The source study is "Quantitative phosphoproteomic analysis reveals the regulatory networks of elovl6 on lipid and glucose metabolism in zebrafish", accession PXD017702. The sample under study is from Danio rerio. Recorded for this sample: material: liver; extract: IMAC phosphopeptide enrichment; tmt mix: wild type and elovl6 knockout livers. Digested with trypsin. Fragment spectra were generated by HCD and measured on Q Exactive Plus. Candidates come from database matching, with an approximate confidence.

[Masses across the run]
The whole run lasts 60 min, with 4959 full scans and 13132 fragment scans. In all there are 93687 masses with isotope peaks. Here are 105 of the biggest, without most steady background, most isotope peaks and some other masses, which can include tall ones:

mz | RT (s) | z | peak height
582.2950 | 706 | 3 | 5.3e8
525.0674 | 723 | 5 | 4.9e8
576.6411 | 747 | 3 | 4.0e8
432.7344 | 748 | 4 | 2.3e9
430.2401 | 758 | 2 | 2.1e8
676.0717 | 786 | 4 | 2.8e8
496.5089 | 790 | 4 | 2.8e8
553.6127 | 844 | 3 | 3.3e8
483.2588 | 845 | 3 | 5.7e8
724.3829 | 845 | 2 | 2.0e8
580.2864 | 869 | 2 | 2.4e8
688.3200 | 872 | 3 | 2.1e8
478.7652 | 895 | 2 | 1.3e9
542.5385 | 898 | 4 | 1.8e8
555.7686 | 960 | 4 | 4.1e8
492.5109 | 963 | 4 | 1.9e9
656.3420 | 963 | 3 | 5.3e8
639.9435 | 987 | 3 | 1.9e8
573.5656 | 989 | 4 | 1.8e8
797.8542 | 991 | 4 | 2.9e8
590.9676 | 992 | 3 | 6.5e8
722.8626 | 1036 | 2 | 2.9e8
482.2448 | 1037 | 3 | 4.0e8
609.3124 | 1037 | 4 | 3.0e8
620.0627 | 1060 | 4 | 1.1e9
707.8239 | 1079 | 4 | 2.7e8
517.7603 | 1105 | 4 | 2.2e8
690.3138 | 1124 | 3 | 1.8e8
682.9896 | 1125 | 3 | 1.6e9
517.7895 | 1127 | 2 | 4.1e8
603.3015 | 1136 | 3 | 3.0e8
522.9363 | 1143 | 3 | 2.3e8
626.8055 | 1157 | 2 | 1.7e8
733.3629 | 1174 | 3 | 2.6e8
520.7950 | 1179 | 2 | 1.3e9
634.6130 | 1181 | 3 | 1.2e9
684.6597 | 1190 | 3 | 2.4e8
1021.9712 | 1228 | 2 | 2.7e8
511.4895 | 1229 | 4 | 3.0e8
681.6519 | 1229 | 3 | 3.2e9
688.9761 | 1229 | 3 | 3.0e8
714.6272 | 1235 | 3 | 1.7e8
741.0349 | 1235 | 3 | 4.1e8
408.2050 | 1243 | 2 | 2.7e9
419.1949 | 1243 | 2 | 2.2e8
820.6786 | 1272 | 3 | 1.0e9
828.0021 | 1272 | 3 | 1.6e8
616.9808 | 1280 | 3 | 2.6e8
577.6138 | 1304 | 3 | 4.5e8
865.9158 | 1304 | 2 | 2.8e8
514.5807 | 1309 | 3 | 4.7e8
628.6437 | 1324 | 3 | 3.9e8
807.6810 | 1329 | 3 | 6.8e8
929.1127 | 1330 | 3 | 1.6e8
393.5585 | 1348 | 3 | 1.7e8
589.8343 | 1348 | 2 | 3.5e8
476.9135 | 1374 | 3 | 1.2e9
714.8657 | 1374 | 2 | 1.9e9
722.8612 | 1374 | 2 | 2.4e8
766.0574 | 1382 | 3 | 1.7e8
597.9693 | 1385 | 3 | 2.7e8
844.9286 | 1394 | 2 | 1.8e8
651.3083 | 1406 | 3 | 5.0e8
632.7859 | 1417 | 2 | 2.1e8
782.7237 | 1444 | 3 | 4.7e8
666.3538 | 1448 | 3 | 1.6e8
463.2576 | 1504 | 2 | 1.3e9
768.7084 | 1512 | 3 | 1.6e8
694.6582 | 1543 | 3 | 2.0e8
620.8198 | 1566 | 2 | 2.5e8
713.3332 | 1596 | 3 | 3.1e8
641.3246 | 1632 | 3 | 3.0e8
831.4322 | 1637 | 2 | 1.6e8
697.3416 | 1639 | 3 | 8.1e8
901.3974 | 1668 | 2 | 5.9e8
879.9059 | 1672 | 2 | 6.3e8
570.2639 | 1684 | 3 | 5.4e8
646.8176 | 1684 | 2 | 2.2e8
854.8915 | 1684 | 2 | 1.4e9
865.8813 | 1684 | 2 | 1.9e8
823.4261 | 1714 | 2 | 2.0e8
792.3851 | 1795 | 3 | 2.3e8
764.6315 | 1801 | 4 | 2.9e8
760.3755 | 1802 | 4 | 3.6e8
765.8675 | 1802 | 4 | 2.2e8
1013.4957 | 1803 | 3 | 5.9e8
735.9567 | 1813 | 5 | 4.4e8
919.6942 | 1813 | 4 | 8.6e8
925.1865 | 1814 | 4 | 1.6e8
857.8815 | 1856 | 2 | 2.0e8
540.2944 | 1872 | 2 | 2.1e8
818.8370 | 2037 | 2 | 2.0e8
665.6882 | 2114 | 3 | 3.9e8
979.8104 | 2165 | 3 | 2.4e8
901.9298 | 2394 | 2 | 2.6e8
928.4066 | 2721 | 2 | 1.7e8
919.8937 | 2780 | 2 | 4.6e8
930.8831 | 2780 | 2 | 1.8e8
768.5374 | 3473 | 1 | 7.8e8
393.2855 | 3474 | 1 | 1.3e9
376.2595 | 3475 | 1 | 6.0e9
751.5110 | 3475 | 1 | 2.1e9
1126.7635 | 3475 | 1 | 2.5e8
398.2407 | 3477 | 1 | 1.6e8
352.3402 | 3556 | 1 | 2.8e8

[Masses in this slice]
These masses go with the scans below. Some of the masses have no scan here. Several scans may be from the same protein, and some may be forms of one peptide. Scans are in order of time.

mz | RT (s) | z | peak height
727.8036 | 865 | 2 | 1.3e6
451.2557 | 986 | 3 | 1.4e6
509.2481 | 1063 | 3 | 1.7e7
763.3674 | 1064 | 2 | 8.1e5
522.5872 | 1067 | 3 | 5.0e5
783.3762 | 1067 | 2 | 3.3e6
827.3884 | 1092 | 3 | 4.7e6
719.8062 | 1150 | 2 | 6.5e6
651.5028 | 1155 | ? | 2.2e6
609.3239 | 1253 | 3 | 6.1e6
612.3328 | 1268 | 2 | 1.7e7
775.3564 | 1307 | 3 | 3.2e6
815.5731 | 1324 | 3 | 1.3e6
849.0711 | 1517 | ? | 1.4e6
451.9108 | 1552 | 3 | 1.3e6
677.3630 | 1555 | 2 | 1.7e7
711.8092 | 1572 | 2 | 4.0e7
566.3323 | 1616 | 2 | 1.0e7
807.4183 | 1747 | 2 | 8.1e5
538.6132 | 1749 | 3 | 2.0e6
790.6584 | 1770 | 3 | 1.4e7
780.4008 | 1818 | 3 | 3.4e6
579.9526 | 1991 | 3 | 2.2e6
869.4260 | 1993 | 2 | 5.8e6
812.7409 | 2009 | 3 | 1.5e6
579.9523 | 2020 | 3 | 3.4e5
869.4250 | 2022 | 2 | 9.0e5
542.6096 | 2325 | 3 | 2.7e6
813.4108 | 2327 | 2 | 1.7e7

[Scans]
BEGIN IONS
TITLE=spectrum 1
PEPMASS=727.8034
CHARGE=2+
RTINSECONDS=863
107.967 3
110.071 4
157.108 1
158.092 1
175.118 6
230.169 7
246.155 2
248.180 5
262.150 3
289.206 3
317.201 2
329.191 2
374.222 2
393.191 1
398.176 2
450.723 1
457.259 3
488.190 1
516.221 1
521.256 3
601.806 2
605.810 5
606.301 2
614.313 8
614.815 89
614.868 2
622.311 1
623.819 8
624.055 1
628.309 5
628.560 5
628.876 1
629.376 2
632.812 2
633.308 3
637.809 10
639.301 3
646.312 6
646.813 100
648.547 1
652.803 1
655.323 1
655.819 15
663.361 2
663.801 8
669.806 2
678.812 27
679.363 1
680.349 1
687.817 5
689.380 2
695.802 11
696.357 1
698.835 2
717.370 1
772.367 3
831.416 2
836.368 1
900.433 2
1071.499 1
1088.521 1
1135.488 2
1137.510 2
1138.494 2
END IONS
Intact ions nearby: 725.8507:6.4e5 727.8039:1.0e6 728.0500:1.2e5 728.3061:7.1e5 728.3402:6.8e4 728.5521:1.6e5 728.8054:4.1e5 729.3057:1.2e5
Ion assignments:
  175.12 y1
  246.16 y2
  393.19 y3
  317.20 b1
  374.22 b2
  521.26 b3
  157.11 y1-H2O
  158.09 y1-NH3
  329.19 y3-CH4SO
  836.37 y7-H3PO4
  457.26 b3-CH4SO
  717.37 b5-CH4SO
  831.42 b6-CH4SO
  289.21 a1
  678.81 p-H3PO4(2+)
  695.80 p-CH4SO(2+)
  230.17 cleaved tag
Interpretation: (tmt)-SGM(ox)PYNS(ph)M(ox)AR
Confidence: 85%
Could also be: nothing close

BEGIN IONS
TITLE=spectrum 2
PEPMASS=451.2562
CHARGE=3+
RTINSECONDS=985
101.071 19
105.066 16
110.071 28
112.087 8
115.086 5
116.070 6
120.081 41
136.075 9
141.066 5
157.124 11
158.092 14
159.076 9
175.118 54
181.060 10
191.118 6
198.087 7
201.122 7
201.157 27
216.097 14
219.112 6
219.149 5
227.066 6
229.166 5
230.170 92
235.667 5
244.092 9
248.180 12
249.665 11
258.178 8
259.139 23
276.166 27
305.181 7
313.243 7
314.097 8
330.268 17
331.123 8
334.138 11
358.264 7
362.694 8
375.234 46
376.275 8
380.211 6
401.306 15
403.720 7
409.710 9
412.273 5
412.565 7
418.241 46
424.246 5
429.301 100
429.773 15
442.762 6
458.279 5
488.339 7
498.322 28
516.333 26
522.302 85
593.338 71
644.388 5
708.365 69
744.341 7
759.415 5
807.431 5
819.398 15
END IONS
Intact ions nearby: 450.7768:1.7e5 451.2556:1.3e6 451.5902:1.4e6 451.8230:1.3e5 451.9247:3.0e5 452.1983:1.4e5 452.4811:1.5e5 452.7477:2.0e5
Ion assignments:
  175.12 y1
  276.17 y2
  375.23 y3
  522.30 y4
  593.34 y5
  708.37 y6
  429.30 b2
  516.33 b3
  644.39 b4
  759.42 b5
  380.21 b5(2+)
  158.09 y1-NH3
  259.14 y2-NH3
  819.40 y7-NH3
  409.71 y7-H2O(2+)
  412.27 b2-NH3
  498.32 b3-H2O
  249.67 b3-H2O(2+)
  330.27 a1
  401.31 a2
  488.34 a3
  141.07 AS-H2O internal
  159.08 AS internal
  191.12 AF-CO internal
  198.09 SQ-H2O internal
  201.12 VT internal
  216.10 SQ internal
  219.11 AF internal
  244.09 QD internal
  331.12 SQD internal
  334.14 DAF internal
  101.07 Imm-Q
  112.09 Imm-R-NH3
  120.08 Imm-F
  230.17 cleaved tag
Interpretation: K(tmt)ASQDAFVTR
Confidence: 90%
Could also be: (tmt)-KASQDAFVTR (10%)

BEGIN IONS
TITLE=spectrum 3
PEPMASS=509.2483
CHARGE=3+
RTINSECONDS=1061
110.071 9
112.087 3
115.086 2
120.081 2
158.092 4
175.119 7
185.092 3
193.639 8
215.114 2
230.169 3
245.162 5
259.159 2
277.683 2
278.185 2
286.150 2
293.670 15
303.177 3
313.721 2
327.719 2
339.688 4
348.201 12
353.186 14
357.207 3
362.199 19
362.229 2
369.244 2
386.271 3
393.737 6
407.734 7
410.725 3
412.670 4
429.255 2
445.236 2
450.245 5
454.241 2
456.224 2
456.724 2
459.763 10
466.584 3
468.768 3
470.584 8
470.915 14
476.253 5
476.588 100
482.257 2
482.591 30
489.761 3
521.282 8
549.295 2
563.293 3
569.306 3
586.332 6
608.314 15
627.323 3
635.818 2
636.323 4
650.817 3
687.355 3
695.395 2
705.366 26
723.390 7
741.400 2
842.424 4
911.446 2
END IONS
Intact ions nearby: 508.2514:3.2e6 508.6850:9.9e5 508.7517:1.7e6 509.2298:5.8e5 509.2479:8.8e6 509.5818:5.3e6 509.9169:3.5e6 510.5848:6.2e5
Ion assignments:
  175.12 y1
  303.18 y3
  450.25 y4
  521.28 y5
  608.31 y6
  705.37 y7
  353.19 y7(2+)
  842.42 y8
  386.27 b1
  193.64 b1(2+)
  259.16 b2(2+)
  158.09 y1-NH3
  215.11 y2-NH3
  286.15 y3-NH3
  687.36 y7-H2O
  911.45 y9-H3PO4
  456.22 y9-H3PO4(2+)
  586.33 b3-H3PO4
  293.67 b3-H3PO4(2+)
  723.39 b4-H3PO4
  362.20 b4-H3PO4(2+)
  410.73 b5-H3PO4(2+)
  454.24 b6-H3PO4(2+)
  489.76 b7-H3PO4(2+)
  563.29 b8-H3PO4(2+)
  627.32 b10-H3PO4(2+)
  476.59 p-H3PO4(3+)
  185.09 PS internal
  110.07 Imm-H
  112.09 Imm-R-NH3
  120.08 Imm-F
  230.17 cleaved tag
Interpretation: (tmt)-RMS(ph)HPSAFAGR
Confidence: 99%
Could also be: nothing close

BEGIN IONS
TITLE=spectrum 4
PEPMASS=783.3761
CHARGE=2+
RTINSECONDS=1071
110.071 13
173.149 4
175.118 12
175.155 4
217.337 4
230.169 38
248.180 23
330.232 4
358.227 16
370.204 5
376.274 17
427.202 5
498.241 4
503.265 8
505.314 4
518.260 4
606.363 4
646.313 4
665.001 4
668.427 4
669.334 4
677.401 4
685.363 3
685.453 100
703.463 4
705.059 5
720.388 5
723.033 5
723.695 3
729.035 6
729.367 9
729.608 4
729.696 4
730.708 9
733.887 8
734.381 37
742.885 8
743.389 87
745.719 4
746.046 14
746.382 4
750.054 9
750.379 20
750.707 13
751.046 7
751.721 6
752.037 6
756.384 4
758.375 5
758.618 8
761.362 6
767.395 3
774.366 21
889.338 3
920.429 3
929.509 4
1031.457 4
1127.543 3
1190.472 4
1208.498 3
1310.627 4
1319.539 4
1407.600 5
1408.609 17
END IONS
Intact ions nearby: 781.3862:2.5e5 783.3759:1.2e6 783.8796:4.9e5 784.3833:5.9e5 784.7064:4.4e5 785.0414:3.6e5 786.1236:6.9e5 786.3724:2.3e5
Ion assignments:
  376.27 y1
  505.31 y2
  606.36 y3
  677.40 y4
  920.43 y5
  358.23 b1
  518.26 b2
  646.31 b3
  889.34 b4
  1190.47 b7
  1031.46 y6-NH3
  330.23 a1
  734.38 p-H3PO4(2+)
  774.37 p-H2O(2+)
  230.17 cleaved tag
Interpretation: (tmt)-QC(cam)QY(ph)ATEK(tmt)
Confidence: 99%
Could also be: nothing close

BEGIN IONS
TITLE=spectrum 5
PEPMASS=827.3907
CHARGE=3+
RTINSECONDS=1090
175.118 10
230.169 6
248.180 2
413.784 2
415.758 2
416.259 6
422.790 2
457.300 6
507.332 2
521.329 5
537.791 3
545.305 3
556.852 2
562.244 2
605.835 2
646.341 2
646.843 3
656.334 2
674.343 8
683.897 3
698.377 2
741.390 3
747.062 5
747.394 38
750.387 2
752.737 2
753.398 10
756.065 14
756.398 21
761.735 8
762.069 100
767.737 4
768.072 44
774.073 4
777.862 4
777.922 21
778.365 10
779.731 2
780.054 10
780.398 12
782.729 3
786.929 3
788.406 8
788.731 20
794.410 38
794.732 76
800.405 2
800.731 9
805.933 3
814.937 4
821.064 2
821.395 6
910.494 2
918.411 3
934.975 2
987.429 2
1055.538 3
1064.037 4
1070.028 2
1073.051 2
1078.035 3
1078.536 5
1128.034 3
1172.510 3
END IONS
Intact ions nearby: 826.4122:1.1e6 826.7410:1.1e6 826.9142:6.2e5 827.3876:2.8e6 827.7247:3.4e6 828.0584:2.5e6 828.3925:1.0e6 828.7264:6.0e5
Ion assignments:
  175.12 y1
  416.26 y3
  545.31 y4
  674.34 y5
  918.41 y7
  422.79 b3(2+)
  605.84 b6(2+)
  698.38 b8(2+)
  656.33 y5-H2O
  987.43 y8-H3PO4
  1172.51 y10-H3PO4
  413.78 b3-H2O(2+)
  457.30 b4-H3PO4(2+)
  521.33 b5-H3PO4(2+)
  556.85 b6-H3PO4(2+)
  794.73 p-H3PO4(3+)
  230.17 cleaved tag
Interpretation: (tmt)-RK(tmt)TS(ph)QAGQS(ph)EDEELQR
Confidence: 70%
Could also be: (tmt)-RK(tmt)T(ph)SQAGQS(ph)EDEELQR (30%)

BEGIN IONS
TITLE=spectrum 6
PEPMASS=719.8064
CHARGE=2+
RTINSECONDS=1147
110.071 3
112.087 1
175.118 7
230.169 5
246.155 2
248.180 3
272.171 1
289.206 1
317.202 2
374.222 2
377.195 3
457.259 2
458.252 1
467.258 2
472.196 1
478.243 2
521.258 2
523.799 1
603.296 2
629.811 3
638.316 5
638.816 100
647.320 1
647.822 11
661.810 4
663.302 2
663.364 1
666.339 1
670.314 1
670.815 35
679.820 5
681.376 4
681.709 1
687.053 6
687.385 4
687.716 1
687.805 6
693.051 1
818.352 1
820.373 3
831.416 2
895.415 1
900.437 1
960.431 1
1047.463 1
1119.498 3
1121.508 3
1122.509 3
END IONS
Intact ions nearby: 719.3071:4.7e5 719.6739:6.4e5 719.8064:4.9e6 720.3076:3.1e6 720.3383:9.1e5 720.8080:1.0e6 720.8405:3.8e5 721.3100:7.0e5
Relative to scan 1, this peptide measures about 15.99 Da lighter. The peaks in common include that scan's b1, b2, b3, y1 and y2. Moved by the same mass: that scan's y3 to 377.20.
Ion assignments:
  175.12 y1
  246.16 y2
  377.20 y3
  317.20 b1
  374.22 b2
  521.26 b3
  895.42 b6
  820.37 y7-H3PO4
  457.26 b3-CH4SO
  831.42 b6-CH4SO
  289.21 a1
  670.82 p-H3PO4(2+)
  687.81 p-CH4SO(2+)
  112.09 Imm-R-NH3
  230.17 cleaved tag
Interpretation: (tmt)-SGM(ox)PYNS(ph)MAR
Confidence: 99%
Could also be: nothing close

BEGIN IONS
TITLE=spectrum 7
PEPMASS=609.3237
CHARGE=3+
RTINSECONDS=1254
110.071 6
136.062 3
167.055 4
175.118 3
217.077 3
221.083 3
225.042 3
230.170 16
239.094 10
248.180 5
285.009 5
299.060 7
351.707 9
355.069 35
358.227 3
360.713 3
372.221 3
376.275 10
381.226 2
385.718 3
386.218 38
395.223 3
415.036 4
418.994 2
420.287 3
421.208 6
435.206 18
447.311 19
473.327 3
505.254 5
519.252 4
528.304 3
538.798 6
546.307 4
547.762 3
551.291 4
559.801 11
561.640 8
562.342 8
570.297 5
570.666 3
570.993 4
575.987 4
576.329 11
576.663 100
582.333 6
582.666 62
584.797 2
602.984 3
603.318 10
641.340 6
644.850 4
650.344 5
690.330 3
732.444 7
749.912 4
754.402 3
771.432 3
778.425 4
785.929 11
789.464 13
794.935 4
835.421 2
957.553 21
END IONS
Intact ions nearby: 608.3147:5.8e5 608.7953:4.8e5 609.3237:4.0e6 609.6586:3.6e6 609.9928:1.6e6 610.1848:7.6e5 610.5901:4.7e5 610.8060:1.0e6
Ion assignments:
  376.28 y1
  447.31 y2
  562.34 y3
  732.44 y5
  789.46 y6
  957.55 y8
  358.23 b1
  546.31 b3
  351.71 b4(2+)
  435.21 b5(2+)
  519.25 b7(2+)
  547.76 b8(2+)
  690.33 b11(2+)
  771.43 b5-H3PO4
  386.22 b5-H3PO4(2+)
  641.34 b11-H3PO4(2+)
  576.66 p-H3PO4(3+)
  603.32 p-H2O(3+)
  230.17 cleaved tag
Interpretation: (tmt)-QTSRS(ph)PAGGLDAK(tmt)
Confidence: 99%
Could also be: nothing close

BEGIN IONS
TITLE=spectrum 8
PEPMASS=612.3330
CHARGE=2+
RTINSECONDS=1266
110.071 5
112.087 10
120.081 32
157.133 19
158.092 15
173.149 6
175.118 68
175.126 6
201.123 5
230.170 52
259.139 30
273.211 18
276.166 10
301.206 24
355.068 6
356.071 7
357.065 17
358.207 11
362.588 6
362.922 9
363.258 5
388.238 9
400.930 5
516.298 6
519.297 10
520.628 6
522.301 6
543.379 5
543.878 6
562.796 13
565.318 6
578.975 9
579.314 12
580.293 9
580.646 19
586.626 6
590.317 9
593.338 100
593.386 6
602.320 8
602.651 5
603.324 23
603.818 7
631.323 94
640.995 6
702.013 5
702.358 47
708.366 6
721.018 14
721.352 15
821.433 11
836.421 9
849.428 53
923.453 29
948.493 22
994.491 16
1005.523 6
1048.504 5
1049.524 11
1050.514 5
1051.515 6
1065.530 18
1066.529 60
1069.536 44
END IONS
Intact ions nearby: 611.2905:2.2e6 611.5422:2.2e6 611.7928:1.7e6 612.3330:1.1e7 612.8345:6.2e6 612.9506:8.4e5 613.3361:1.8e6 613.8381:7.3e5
Against scan 2, this peptide measures about 128.10 Da lighter. Shared peaks include scan 2's y1, y2, y4, y5 and y6. Shifted by that mass: scan 2's b2 to 301.21 (b1 here), b3 to 388.24 (b2 here), b4 to 516.30 (b3 here), b5 to 631.32 (b4 here).
Ion assignments:
  175.12 y1
  276.17 y2
  522.30 y4
  593.34 y5
  708.37 y6
  836.42 y7
  923.45 y8
  301.21 b1
  388.24 b2
  516.30 b3
  631.32 b4
  702.36 b5
  849.43 b6
  948.49 b7
  158.09 y1-NH3
  259.14 y2-NH3
  358.21 y3-NH3
  273.21 a1
  821.43 a6
  603.32 p-H2O(2+)
  603.82 p-NH3(2+)
  201.12 VT internal
  112.09 Imm-R-NH3
  120.08 Imm-F
  230.17 cleaved tag
Interpretation: (tmt)-ASQDAFVTR
Confidence: 99%
Could also be: nothing close

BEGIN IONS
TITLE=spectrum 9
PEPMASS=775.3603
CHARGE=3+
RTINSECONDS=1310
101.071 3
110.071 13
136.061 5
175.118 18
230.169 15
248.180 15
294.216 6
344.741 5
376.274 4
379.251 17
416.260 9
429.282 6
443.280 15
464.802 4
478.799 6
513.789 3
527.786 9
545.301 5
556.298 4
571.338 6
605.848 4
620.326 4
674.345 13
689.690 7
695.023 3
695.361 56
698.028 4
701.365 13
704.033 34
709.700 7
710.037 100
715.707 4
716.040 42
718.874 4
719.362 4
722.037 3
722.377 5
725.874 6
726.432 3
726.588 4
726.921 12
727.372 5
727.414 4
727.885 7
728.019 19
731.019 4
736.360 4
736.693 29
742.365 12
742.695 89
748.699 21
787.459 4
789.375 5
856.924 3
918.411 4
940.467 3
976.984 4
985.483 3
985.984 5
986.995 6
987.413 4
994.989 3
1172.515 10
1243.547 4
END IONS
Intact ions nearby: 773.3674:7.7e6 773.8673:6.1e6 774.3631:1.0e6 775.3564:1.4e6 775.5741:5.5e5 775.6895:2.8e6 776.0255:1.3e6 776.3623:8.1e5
Ion assignments:
  175.12 y1
  416.26 y3
  545.30 y4
  674.35 y5
  789.38 y6
  918.41 y7
  294.22 b1(2+)
  344.74 b2(2+)
  527.79 b5(2+)
  556.30 b6(2+)
  620.33 b7(2+)
  1172.52 y10-H3PO4
  1243.55 y11-H3PO4
  379.25 b3-H3PO4(2+)
  443.28 b4-H3PO4(2+)
  478.80 b5-H3PO4(2+)
  571.34 b7-H3PO4(2+)
  719.36 b9-H3PO4(2+)
  742.70 p-H3PO4(3+)
  101.07 Imm-Q
  230.17 cleaved tag
Interpretation: (tmt)-K(tmt)TS(ph)QAGQS(ph)EDEELQR
Confidence: 95%
Could also be: nothing close

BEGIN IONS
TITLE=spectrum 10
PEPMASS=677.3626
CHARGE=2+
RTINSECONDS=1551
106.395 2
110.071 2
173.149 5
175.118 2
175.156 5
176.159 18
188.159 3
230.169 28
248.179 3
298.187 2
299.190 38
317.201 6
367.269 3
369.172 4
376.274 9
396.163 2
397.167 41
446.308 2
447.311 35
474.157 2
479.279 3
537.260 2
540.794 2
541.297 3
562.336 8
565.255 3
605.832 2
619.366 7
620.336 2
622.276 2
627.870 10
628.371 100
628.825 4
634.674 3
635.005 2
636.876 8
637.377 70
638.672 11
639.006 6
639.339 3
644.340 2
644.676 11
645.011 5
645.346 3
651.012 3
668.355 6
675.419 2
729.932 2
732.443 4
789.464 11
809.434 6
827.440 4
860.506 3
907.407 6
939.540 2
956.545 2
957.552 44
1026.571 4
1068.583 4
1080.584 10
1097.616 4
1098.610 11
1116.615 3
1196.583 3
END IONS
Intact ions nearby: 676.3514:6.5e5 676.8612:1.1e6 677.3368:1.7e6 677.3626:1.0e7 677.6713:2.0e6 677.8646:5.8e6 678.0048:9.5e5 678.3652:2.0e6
Against scan 7, this peptide measures about 472.24 Da lighter. The peaks in common include scan 7's y1, y2, y3, y5, y6 and y8.
Ion assignments:
  376.27 y1
  447.31 y2
  562.34 y3
  675.42 y4
  732.44 y5
  789.46 y6
  860.51 y7
  957.55 y8
  479.28 y8(2+)
  397.17 b1
  565.26 b3
  622.28 b4
  907.41 b7
  939.54 y8-H2O
  809.43 b7-H3PO4
  369.17 a1
  537.26 a3
  628.37 p-H3PO4(2+)
  668.36 p-H2O(2+)
  230.17 cleaved tag
Interpretation: (tmt)-S(ph)PAGGLDAK(tmt)
Confidence: 99%
Could also be: nothing close

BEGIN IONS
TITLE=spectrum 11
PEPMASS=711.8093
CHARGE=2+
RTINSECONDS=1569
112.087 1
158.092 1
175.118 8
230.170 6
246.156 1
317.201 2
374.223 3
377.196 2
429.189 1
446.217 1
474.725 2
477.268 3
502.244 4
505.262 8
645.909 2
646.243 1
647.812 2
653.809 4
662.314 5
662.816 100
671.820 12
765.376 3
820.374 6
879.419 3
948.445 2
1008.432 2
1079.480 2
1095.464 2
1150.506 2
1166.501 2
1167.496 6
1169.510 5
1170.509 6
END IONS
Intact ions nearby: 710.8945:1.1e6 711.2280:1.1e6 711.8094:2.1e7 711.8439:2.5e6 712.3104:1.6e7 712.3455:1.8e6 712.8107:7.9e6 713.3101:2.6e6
Compared with scan 6, the neutral mass is about 15.99 Da lighter. Shared peaks include that scan's b1, b2, y1, y2 and y3. Shifted by that mass: that scan's b3 to 505.26, b6 to 879.42.
Ion assignments:
  175.12 y1
  246.16 y2
  377.20 y3
  317.20 b1
  374.22 b2
  505.26 b3
  765.38 b5
  879.42 b6
  158.09 y1-NH3
  446.22 y4-H3PO4
  820.37 y7-H3PO4
  1008.43 y9-H3PO4
  948.45 b7-H3PO4
  1079.48 b8-H3PO4
  477.27 a3
  662.82 p-H3PO4(2+)
  112.09 Imm-R-NH3
  230.17 cleaved tag
Interpretation: (tmt)-SGMPYNS(ph)MAR
Confidence: 99%
Could also be: nothing close

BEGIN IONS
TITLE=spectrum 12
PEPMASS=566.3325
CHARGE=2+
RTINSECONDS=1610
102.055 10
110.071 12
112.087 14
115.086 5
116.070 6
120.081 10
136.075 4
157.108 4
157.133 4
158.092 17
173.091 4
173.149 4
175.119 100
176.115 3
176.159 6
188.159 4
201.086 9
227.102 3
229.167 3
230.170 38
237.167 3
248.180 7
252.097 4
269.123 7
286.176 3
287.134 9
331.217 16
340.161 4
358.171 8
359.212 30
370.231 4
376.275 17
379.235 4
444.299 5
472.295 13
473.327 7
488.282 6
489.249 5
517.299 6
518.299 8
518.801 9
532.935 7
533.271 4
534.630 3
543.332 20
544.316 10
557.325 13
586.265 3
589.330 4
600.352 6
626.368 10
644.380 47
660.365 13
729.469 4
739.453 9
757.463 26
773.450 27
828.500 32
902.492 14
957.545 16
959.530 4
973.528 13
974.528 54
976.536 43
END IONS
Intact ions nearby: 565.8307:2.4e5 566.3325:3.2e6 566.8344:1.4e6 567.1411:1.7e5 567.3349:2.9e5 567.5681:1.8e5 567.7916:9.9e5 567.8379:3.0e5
Ion assignments:
  175.12 y1
  488.28 y4
  589.33 y5
  660.37 y6
  773.45 y7
  359.21 b1
  472.30 b2
  543.33 b3
  644.38 b4
  757.46 b5
  828.50 b6
  957.55 b7
  157.11 y1-H2O
  158.09 y1-NH3
  287.13 y2-NH3
  358.17 y3-NH3
  626.37 b4-H2O
  739.45 b5-H2O
  331.22 a1
  444.30 a2
  729.47 a5
  557.33 p-H2O(2+)
  173.09 AT internal
  201.09 AE internal
  286.18 LAT internal
  102.06 Imm-E
  112.09 Imm-R-NH3
  230.17 cleaved tag
Interpretation: (tmt)-ELATIAER
Confidence: 99%
Could also be: nothing close

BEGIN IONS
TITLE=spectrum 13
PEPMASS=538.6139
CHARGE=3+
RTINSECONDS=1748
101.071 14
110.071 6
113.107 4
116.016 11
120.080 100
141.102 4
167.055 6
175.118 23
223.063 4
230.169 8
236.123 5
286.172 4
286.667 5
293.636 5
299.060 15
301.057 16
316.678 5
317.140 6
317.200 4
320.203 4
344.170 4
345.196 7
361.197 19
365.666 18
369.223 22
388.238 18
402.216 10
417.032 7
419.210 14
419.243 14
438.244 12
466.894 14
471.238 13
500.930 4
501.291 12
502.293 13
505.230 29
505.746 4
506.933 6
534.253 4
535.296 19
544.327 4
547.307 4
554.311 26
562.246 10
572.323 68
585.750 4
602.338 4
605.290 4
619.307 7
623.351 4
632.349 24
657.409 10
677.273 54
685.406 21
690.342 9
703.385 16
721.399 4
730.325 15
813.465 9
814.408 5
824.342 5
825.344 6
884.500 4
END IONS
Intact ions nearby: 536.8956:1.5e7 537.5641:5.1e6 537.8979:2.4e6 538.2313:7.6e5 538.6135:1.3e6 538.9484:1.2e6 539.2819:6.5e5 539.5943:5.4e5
Ion assignments:
  175.12 y1
  361.20 y2
  345.20 b1
  402.22 b2
  562.25 b3
  677.27 b4
  824.34 b5
  344.17 y2-NH3
  317.20 a1
  534.25 a3
  120.08 Imm-F
  230.17 cleaved tag
  825.34 b5+i
Interpretation: (tmt)-DGC(cam)DFAK(tmt)WR with an M+1 precursor
Confidence: 99%
Could also be: nothing close

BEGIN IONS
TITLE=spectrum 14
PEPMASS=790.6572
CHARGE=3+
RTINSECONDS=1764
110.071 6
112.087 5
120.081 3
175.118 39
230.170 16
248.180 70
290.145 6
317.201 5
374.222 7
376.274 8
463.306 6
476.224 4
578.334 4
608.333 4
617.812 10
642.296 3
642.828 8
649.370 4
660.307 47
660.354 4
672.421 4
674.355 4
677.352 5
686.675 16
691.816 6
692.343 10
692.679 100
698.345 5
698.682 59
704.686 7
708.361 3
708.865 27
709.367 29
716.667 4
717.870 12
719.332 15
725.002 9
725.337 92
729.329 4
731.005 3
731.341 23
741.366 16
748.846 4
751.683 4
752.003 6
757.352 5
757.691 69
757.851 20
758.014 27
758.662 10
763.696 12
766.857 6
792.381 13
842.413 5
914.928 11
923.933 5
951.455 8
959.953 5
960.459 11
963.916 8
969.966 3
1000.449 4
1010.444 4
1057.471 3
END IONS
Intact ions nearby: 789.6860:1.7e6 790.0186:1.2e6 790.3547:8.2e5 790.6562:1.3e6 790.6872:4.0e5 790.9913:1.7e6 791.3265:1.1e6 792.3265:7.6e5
Ion assignments: none made
Interpretation: unidentified

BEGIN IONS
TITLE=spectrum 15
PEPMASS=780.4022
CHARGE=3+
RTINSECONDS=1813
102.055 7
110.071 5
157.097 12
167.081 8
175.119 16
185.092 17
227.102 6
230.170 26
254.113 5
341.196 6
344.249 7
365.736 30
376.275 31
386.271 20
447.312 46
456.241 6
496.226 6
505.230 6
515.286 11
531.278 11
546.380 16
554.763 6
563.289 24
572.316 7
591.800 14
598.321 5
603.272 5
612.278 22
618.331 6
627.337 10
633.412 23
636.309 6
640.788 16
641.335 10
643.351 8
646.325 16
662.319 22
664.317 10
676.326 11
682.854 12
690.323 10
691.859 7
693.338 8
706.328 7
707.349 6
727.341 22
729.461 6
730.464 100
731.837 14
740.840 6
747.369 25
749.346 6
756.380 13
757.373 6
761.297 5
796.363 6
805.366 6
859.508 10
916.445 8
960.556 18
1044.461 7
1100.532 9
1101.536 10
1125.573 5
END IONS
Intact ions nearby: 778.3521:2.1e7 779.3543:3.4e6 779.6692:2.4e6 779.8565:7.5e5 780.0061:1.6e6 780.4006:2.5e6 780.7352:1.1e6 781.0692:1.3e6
Ion assignments:
  376.28 y1
  447.31 y2
  546.38 y3
  633.41 y4
  730.46 y5
  365.74 y5(2+)
  859.51 y6
  960.56 y7
  386.27 b1
  505.23 b6(2+)
  554.76 b7(2+)
  612.28 b8(2+)
  640.79 b9(2+)
  690.32 b10(2+)
  740.84 b11(2+)
  805.37 b12(2+)
  341.20 b4-H3PO4(2+)
  456.24 b6-H3PO4(2+)
  496.23 b6-H2O(2+)
  1125.57 b8-H3PO4
  563.29 b8-H3PO4(2+)
  603.27 b8-H2O(2+)
  591.80 b9-H3PO4(2+)
  641.34 b10-H3PO4(2+)
  691.86 b11-H3PO4(2+)
  731.84 b11-H2O(2+)
  756.38 b12-H3PO4(2+)
  796.36 b12-H2O(2+)
  157.10 GV internal
  167.08 PS-H2O internal
  185.09 PS internal
  227.10 EP internal
  102.06 Imm-E
  230.17 cleaved tag
Interpretation: (tmt)-RPS(ph)ETEVN(deam)GVTEPSVAK(tmt)
Confidence: 90%
Could also be: nothing close

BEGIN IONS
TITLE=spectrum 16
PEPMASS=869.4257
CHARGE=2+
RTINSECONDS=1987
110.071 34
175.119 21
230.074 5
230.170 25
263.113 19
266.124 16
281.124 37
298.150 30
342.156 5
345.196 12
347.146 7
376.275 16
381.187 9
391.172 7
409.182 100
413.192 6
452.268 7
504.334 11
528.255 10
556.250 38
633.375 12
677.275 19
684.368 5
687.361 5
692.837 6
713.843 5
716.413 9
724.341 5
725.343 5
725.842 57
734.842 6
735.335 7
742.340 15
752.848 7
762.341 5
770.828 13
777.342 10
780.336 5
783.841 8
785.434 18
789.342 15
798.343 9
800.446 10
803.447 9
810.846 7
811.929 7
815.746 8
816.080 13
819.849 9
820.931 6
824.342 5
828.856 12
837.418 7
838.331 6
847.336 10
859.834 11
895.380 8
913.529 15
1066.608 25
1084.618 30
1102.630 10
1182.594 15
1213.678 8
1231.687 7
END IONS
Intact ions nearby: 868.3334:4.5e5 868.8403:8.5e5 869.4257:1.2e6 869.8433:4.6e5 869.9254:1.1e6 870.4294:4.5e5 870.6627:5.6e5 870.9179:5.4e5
Ion assignments:
  376.28 y1
  504.33 y2
  633.38 y3
  1182.59 y8
  281.12 b2
  409.18 b3
  556.25 b4
  724.34 b6
  837.42 b7
  716.41 y4-H3PO4
  803.45 y5-H3PO4
  1084.62 y8-H3PO4
  1231.69 y9-H3PO4
  263.11 b2-H2O
  391.17 b3-H2O
  381.19 a3
  528.26 a4
  266.12 HQ internal
  413.19 HQF internal
  110.07 Imm-H
  230.17 cleaved tag
Interpretation: (ac)-THQFPALST(ph)EQK(tmt)
Confidence: 75%
Could also be: (ac)-THQFPALS(ph)TEQK(tmt) (25%)

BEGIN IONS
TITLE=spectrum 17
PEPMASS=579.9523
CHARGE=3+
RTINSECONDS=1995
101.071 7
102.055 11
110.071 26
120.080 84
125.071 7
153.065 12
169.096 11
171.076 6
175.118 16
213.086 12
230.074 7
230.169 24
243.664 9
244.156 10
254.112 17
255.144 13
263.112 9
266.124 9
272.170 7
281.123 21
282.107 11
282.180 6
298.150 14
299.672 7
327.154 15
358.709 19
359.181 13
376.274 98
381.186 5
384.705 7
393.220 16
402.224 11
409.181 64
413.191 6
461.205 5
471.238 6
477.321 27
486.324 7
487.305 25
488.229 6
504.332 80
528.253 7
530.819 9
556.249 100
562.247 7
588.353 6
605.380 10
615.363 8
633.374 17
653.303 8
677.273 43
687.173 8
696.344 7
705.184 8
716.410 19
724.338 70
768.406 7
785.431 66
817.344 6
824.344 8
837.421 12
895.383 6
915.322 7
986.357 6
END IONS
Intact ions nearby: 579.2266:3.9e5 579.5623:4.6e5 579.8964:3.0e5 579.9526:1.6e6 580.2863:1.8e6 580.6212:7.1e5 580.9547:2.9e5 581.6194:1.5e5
Ion assignments:
  376.27 y1
  504.33 y2
  633.37 y3
  281.12 b2
  409.18 b3
  556.25 b4
  653.30 b5
  327.15 b5(2+)
  724.34 b6
  837.42 b7
  486.32 y2-H2O
  487.31 y2-NH3
  244.16 y2-NH3(2+)
  615.36 y3-H2O
  716.41 y4-H3PO4
  358.71 y4-H3PO4(2+)
  402.22 y5-H3PO4(2+)
  263.11 b2-H2O
  381.19 a3
  528.25 a4
  696.34 a6
  169.10 PA internal
  266.12 HQ internal
  282.18 PAL internal
  413.19 HQF internal
  101.07 Imm-Q
  102.06 Imm-E
  110.07 Imm-H
  120.08 Imm-F
  230.17 cleaved tag
Interpretation: (ac)-THQFPALST(ph)EQK(tmt)
Confidence: 85%
Could also be: (ac)-THQFPALS(ph)TEQK(tmt) (10%)

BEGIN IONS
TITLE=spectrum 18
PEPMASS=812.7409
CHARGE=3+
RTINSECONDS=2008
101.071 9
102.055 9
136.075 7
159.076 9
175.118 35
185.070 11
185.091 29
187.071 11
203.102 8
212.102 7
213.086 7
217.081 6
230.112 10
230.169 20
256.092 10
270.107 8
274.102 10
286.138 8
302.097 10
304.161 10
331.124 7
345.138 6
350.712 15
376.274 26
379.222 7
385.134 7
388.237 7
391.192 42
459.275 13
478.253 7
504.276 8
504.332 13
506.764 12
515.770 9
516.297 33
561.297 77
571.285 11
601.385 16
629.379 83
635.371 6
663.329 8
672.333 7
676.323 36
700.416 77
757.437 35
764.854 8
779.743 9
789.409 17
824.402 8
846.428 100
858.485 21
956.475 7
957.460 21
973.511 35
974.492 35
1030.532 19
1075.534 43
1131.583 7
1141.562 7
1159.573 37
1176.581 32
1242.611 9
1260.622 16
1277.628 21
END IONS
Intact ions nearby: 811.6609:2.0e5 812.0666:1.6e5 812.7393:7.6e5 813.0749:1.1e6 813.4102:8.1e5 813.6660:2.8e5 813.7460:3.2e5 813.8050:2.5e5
Ion assignments:
  175.12 y1
  304.16 y2
  391.19 y3
  504.28 y4
  561.30 y5
  676.32 y6
  789.41 y7
  846.43 y8
  974.49 y9
  1075.53 y10
  1176.58 y11
  1277.63 y12
  388.24 b2
  459.28 b3
  516.30 b4
  629.38 b5
  700.42 b6
  757.44 b7
  858.49 b8
  973.51 b9
  1030.53 b10
  1159.57 b11
  1260.62 b12
  956.48 y9-H2O
  957.46 y9-NH3
  1141.56 b11-H2O
  1242.61 b12-H2O
  601.39 a5
  1131.58 a11
  159.08 GT internal
  185.09 TT-H2O internal
  187.07 GE internal
  203.10 TT internal
  212.10 TQ-H2O internal
  217.08 TD internal
  230.11 TQ internal
  256.09 GTD-H2O internal
  274.10 GTD internal
  286.14 GLD internal
  302.10 DGE internal
  331.12 GTDG internal
  345.14 AGTD internal
  101.07 Imm-Q
  102.06 Imm-E
  230.17 cleaved tag
Interpretation: (tmt)-GTAGLAGTDGETTTQGLDGLSER
Confidence: 99%
Could also be: nothing close

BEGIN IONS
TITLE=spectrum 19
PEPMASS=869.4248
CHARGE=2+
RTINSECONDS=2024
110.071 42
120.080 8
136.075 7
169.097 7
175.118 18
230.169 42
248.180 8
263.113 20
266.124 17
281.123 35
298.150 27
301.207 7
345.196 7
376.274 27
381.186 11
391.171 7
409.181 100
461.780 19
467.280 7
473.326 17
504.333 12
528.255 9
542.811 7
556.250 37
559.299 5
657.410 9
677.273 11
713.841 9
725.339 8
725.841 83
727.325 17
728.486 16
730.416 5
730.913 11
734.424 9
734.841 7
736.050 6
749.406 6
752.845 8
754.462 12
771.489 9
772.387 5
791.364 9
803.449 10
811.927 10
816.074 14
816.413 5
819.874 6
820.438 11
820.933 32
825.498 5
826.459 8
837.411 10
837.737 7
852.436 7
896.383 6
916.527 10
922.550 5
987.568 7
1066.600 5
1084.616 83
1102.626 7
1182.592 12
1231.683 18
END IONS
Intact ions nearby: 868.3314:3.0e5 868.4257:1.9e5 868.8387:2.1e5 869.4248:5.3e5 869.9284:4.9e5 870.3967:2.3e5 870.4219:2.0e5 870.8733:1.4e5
Same neutral mass as scan 17, at another charge and at about the same time. A modification may sit on another residue here, which would move the fragments between the two sites. The peaks in common include that scan's b2, b3, b4, y1 and y2.
Ion assignments:
  376.27 y1
  504.33 y2
  734.42 y4
  1182.59 y8
  281.12 b2
  409.18 b3
  556.25 b4
  803.45 y5-H3PO4
  916.53 y6-H3PO4
  987.57 y7-H3PO4
  1084.62 y8-H3PO4
  542.81 y8-H3PO4(2+)
  1231.68 y9-H3PO4
  263.11 b2-H2O
  391.17 b3-H2O
  381.19 a3
  528.26 a4
  820.44 p-H3PO4(2+)
  169.10 PA internal
  266.12 HQ internal
  110.07 Imm-H
  120.08 Imm-F
  230.17 cleaved tag
Interpretation: (ac)-THQFPALS(ph)TEQK(tmt)
Confidence: 95%
Could also be: nothing close

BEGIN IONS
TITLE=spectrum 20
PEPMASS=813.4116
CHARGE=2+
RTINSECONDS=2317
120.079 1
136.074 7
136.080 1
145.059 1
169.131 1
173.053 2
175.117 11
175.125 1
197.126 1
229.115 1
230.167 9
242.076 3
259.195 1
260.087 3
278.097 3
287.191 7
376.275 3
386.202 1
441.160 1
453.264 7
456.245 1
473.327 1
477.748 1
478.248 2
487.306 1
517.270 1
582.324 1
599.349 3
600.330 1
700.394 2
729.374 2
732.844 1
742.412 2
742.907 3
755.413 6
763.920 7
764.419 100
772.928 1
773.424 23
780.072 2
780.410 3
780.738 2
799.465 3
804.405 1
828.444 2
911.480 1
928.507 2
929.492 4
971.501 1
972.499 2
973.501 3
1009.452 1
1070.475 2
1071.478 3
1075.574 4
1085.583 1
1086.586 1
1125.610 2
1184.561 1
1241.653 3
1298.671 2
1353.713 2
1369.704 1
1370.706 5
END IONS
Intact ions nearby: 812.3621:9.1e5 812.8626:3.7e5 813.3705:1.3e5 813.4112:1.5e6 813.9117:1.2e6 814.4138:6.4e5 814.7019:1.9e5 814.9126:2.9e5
Ion assignments:
  175.12 y1
  599.35 y5
  700.39 y6
  799.47 y7
  928.51 y8
  1075.57 y9
  287.19 b1
  386.20 y3-NH3
  582.32 y5-NH3
  911.48 y8-NH3
  456.25 y8-NH3(2+)
  1241.65 y11-H3PO4
  453.26 b3-H3PO4
  600.33 b4-H3PO4
  729.37 b5-H3PO4
  828.44 b6-H3PO4
  929.49 b7-H3PO4
  1009.45 b7-H2O
  1125.61 b9-H3PO4
  1353.71 b11-H3PO4
  259.20 a1
  764.42 p-H3PO4(2+)
  804.41 p-H2O(2+)
  169.13 PV-CO internal
  197.13 PV internal
  229.12 EV internal
  120.08 Imm-F
  230.17 cleaved tag
Interpretation: (tmt)-GPS(ph)FEVTPVVER
Confidence: 99%
Could also be: nothing close

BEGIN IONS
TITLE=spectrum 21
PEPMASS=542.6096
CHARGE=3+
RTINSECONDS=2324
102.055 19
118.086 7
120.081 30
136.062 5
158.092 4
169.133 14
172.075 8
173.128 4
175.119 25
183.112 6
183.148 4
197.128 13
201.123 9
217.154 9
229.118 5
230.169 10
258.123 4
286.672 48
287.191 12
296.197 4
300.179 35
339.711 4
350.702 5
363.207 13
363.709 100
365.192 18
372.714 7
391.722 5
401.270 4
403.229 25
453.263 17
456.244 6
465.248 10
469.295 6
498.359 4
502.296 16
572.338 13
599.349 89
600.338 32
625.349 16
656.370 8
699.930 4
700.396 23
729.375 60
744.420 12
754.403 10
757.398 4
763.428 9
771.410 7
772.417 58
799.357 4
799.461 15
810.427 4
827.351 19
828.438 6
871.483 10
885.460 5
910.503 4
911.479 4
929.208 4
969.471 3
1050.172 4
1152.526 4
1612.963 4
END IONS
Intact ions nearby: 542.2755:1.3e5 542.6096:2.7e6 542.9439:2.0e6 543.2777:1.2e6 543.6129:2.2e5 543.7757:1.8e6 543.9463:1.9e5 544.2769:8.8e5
Same neutral mass as scan 20, at another charge and at about the same time. The peaks in common include scan 20's b1, y1, y5, y6 and y7.
Ion assignments:
  175.12 y1
  403.23 y3
  502.30 y4
  599.35 y5
  300.18 y5(2+)
  700.40 y6
  350.70 y6(2+)
  799.46 y7
  287.19 b1
  827.35 b5
  158.09 y1-NH3
  391.72 y7-NH3(2+)
  910.50 y8-H2O
  911.48 y8-NH3
  456.24 y8-NH3(2+)
  453.26 b3-H3PO4
  600.34 b4-H3PO4
  729.38 b5-H3PO4
  828.44 b6-H3PO4
  799.36 a5
  169.13 PV-CO internal
  173.13 VT-CO internal
  183.11 VT-H2O internal
  197.13 PV internal
  201.12 VT internal
  229.12 EV internal
  296.20 PVV internal
  102.06 Imm-E
  120.08 Imm-F
  230.17 cleaved tag
Interpretation: (tmt)-GPS(ph)FEVTPVVER
Confidence: 99%
Could also be: nothing close

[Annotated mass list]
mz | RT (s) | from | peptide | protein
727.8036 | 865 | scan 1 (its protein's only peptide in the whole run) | (tmt)-SGM(ox)PYNS(ph)M(ox)AR | jupa (rests on one peptide)
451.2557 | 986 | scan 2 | K(tmt)ASQDAFVTR (site uncertain) | aldob
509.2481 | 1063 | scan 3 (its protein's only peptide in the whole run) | (tmt)-RMS(ph)HPSAFAGR | Uncharacterized protein isoform X1 (A0AC58JQU2) (rests on one peptide)
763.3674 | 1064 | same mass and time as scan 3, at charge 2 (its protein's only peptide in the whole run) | (tmt)-RMS(ph)HPSAFAGR | Uncharacterized protein isoform X1 (A0AC58JQU2) (rests on one peptide)
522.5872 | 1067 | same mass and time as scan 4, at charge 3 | (tmt)-QC(cam)QY(ph)ATEK(tmt) | aldob
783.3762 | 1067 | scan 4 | (tmt)-QC(cam)QY(ph)ATEK(tmt) | aldob
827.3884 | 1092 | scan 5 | (tmt)-RK(tmt)TS(ph)QAGQS(ph)EDEELQR (site uncertain) | mical3a
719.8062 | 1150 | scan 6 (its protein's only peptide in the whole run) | (tmt)-SGM(ox)PYNS(ph)MAR | jupa (rests on one peptide)
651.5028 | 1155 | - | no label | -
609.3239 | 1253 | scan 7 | (tmt)-QTSRS(ph)PAGGLDAK(tmt) | fadd
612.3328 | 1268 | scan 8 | (tmt)-ASQDAFVTR | aldob
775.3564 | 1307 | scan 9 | (tmt)-K(tmt)TS(ph)QAGQS(ph)EDEELQR | mical3a
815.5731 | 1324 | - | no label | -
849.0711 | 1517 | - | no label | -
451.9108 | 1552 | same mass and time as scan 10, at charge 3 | (tmt)-S(ph)PAGGLDAK(tmt) | fadd
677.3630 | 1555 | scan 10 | (tmt)-S(ph)PAGGLDAK(tmt) | fadd
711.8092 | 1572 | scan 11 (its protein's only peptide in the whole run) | (tmt)-SGMPYNS(ph)MAR | jupa (rests on one peptide)
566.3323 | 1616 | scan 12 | (tmt)-ELATIAER | aldob
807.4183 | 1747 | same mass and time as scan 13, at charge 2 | (tmt)-DGC(cam)DFAK(tmt)WR with an M+1 precursor | aldob
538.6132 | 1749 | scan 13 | (tmt)-DGC(cam)DFAK(tmt)WR with an M+1 precursor | aldob
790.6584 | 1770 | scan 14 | no label | -
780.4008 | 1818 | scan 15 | (tmt)-RPS(ph)ETEVN(deam)GVTEPSVAK(tmt) | mical3a
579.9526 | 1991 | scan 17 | (ac)-THQFPALST(ph)EQK(tmt) (site uncertain) | aldob
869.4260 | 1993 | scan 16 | (ac)-THQFPALST(ph)EQK(tmt) (site uncertain) | aldob
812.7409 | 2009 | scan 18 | (tmt)-GTAGLAGTDGETTTQGLDGLSER | aldob
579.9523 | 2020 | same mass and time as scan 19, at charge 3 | (ac)-THQFPALS(ph)TEQK(tmt) | aldob
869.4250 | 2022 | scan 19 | (ac)-THQFPALS(ph)TEQK(tmt) | aldob
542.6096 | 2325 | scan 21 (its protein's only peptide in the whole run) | (tmt)-GPS(ph)FEVTPVVER | yod1 (rests on one peptide)
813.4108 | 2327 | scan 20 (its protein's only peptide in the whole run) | (tmt)-GPS(ph)FEVTPVVER | yod1 (rests on one peptide)

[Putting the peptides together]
- Scans 2, 4, 8, 12, 13, 16, 17, 18 and 19: 7 peptides of Fructose-bisphosphate aldolase B (aldob, Q8JH71). These scans cover residues 2-13, 15-22, 112-134, 141-149, 201-208 and 322-331 of its 364 residues.
- Scans 5, 9 and 15: 3 peptides of Protein-methionine sulfoxide oxidase mical3a (mical3a, F1QH17). These scans cover residues 687-702 and 879-895 of its 1994 residues.
- Scans 7 and 10: 2 peptides of FAS-associated death domain protein (fadd, A0A0R4IXF0). These scans cover residues 88-100 of its 192 residues.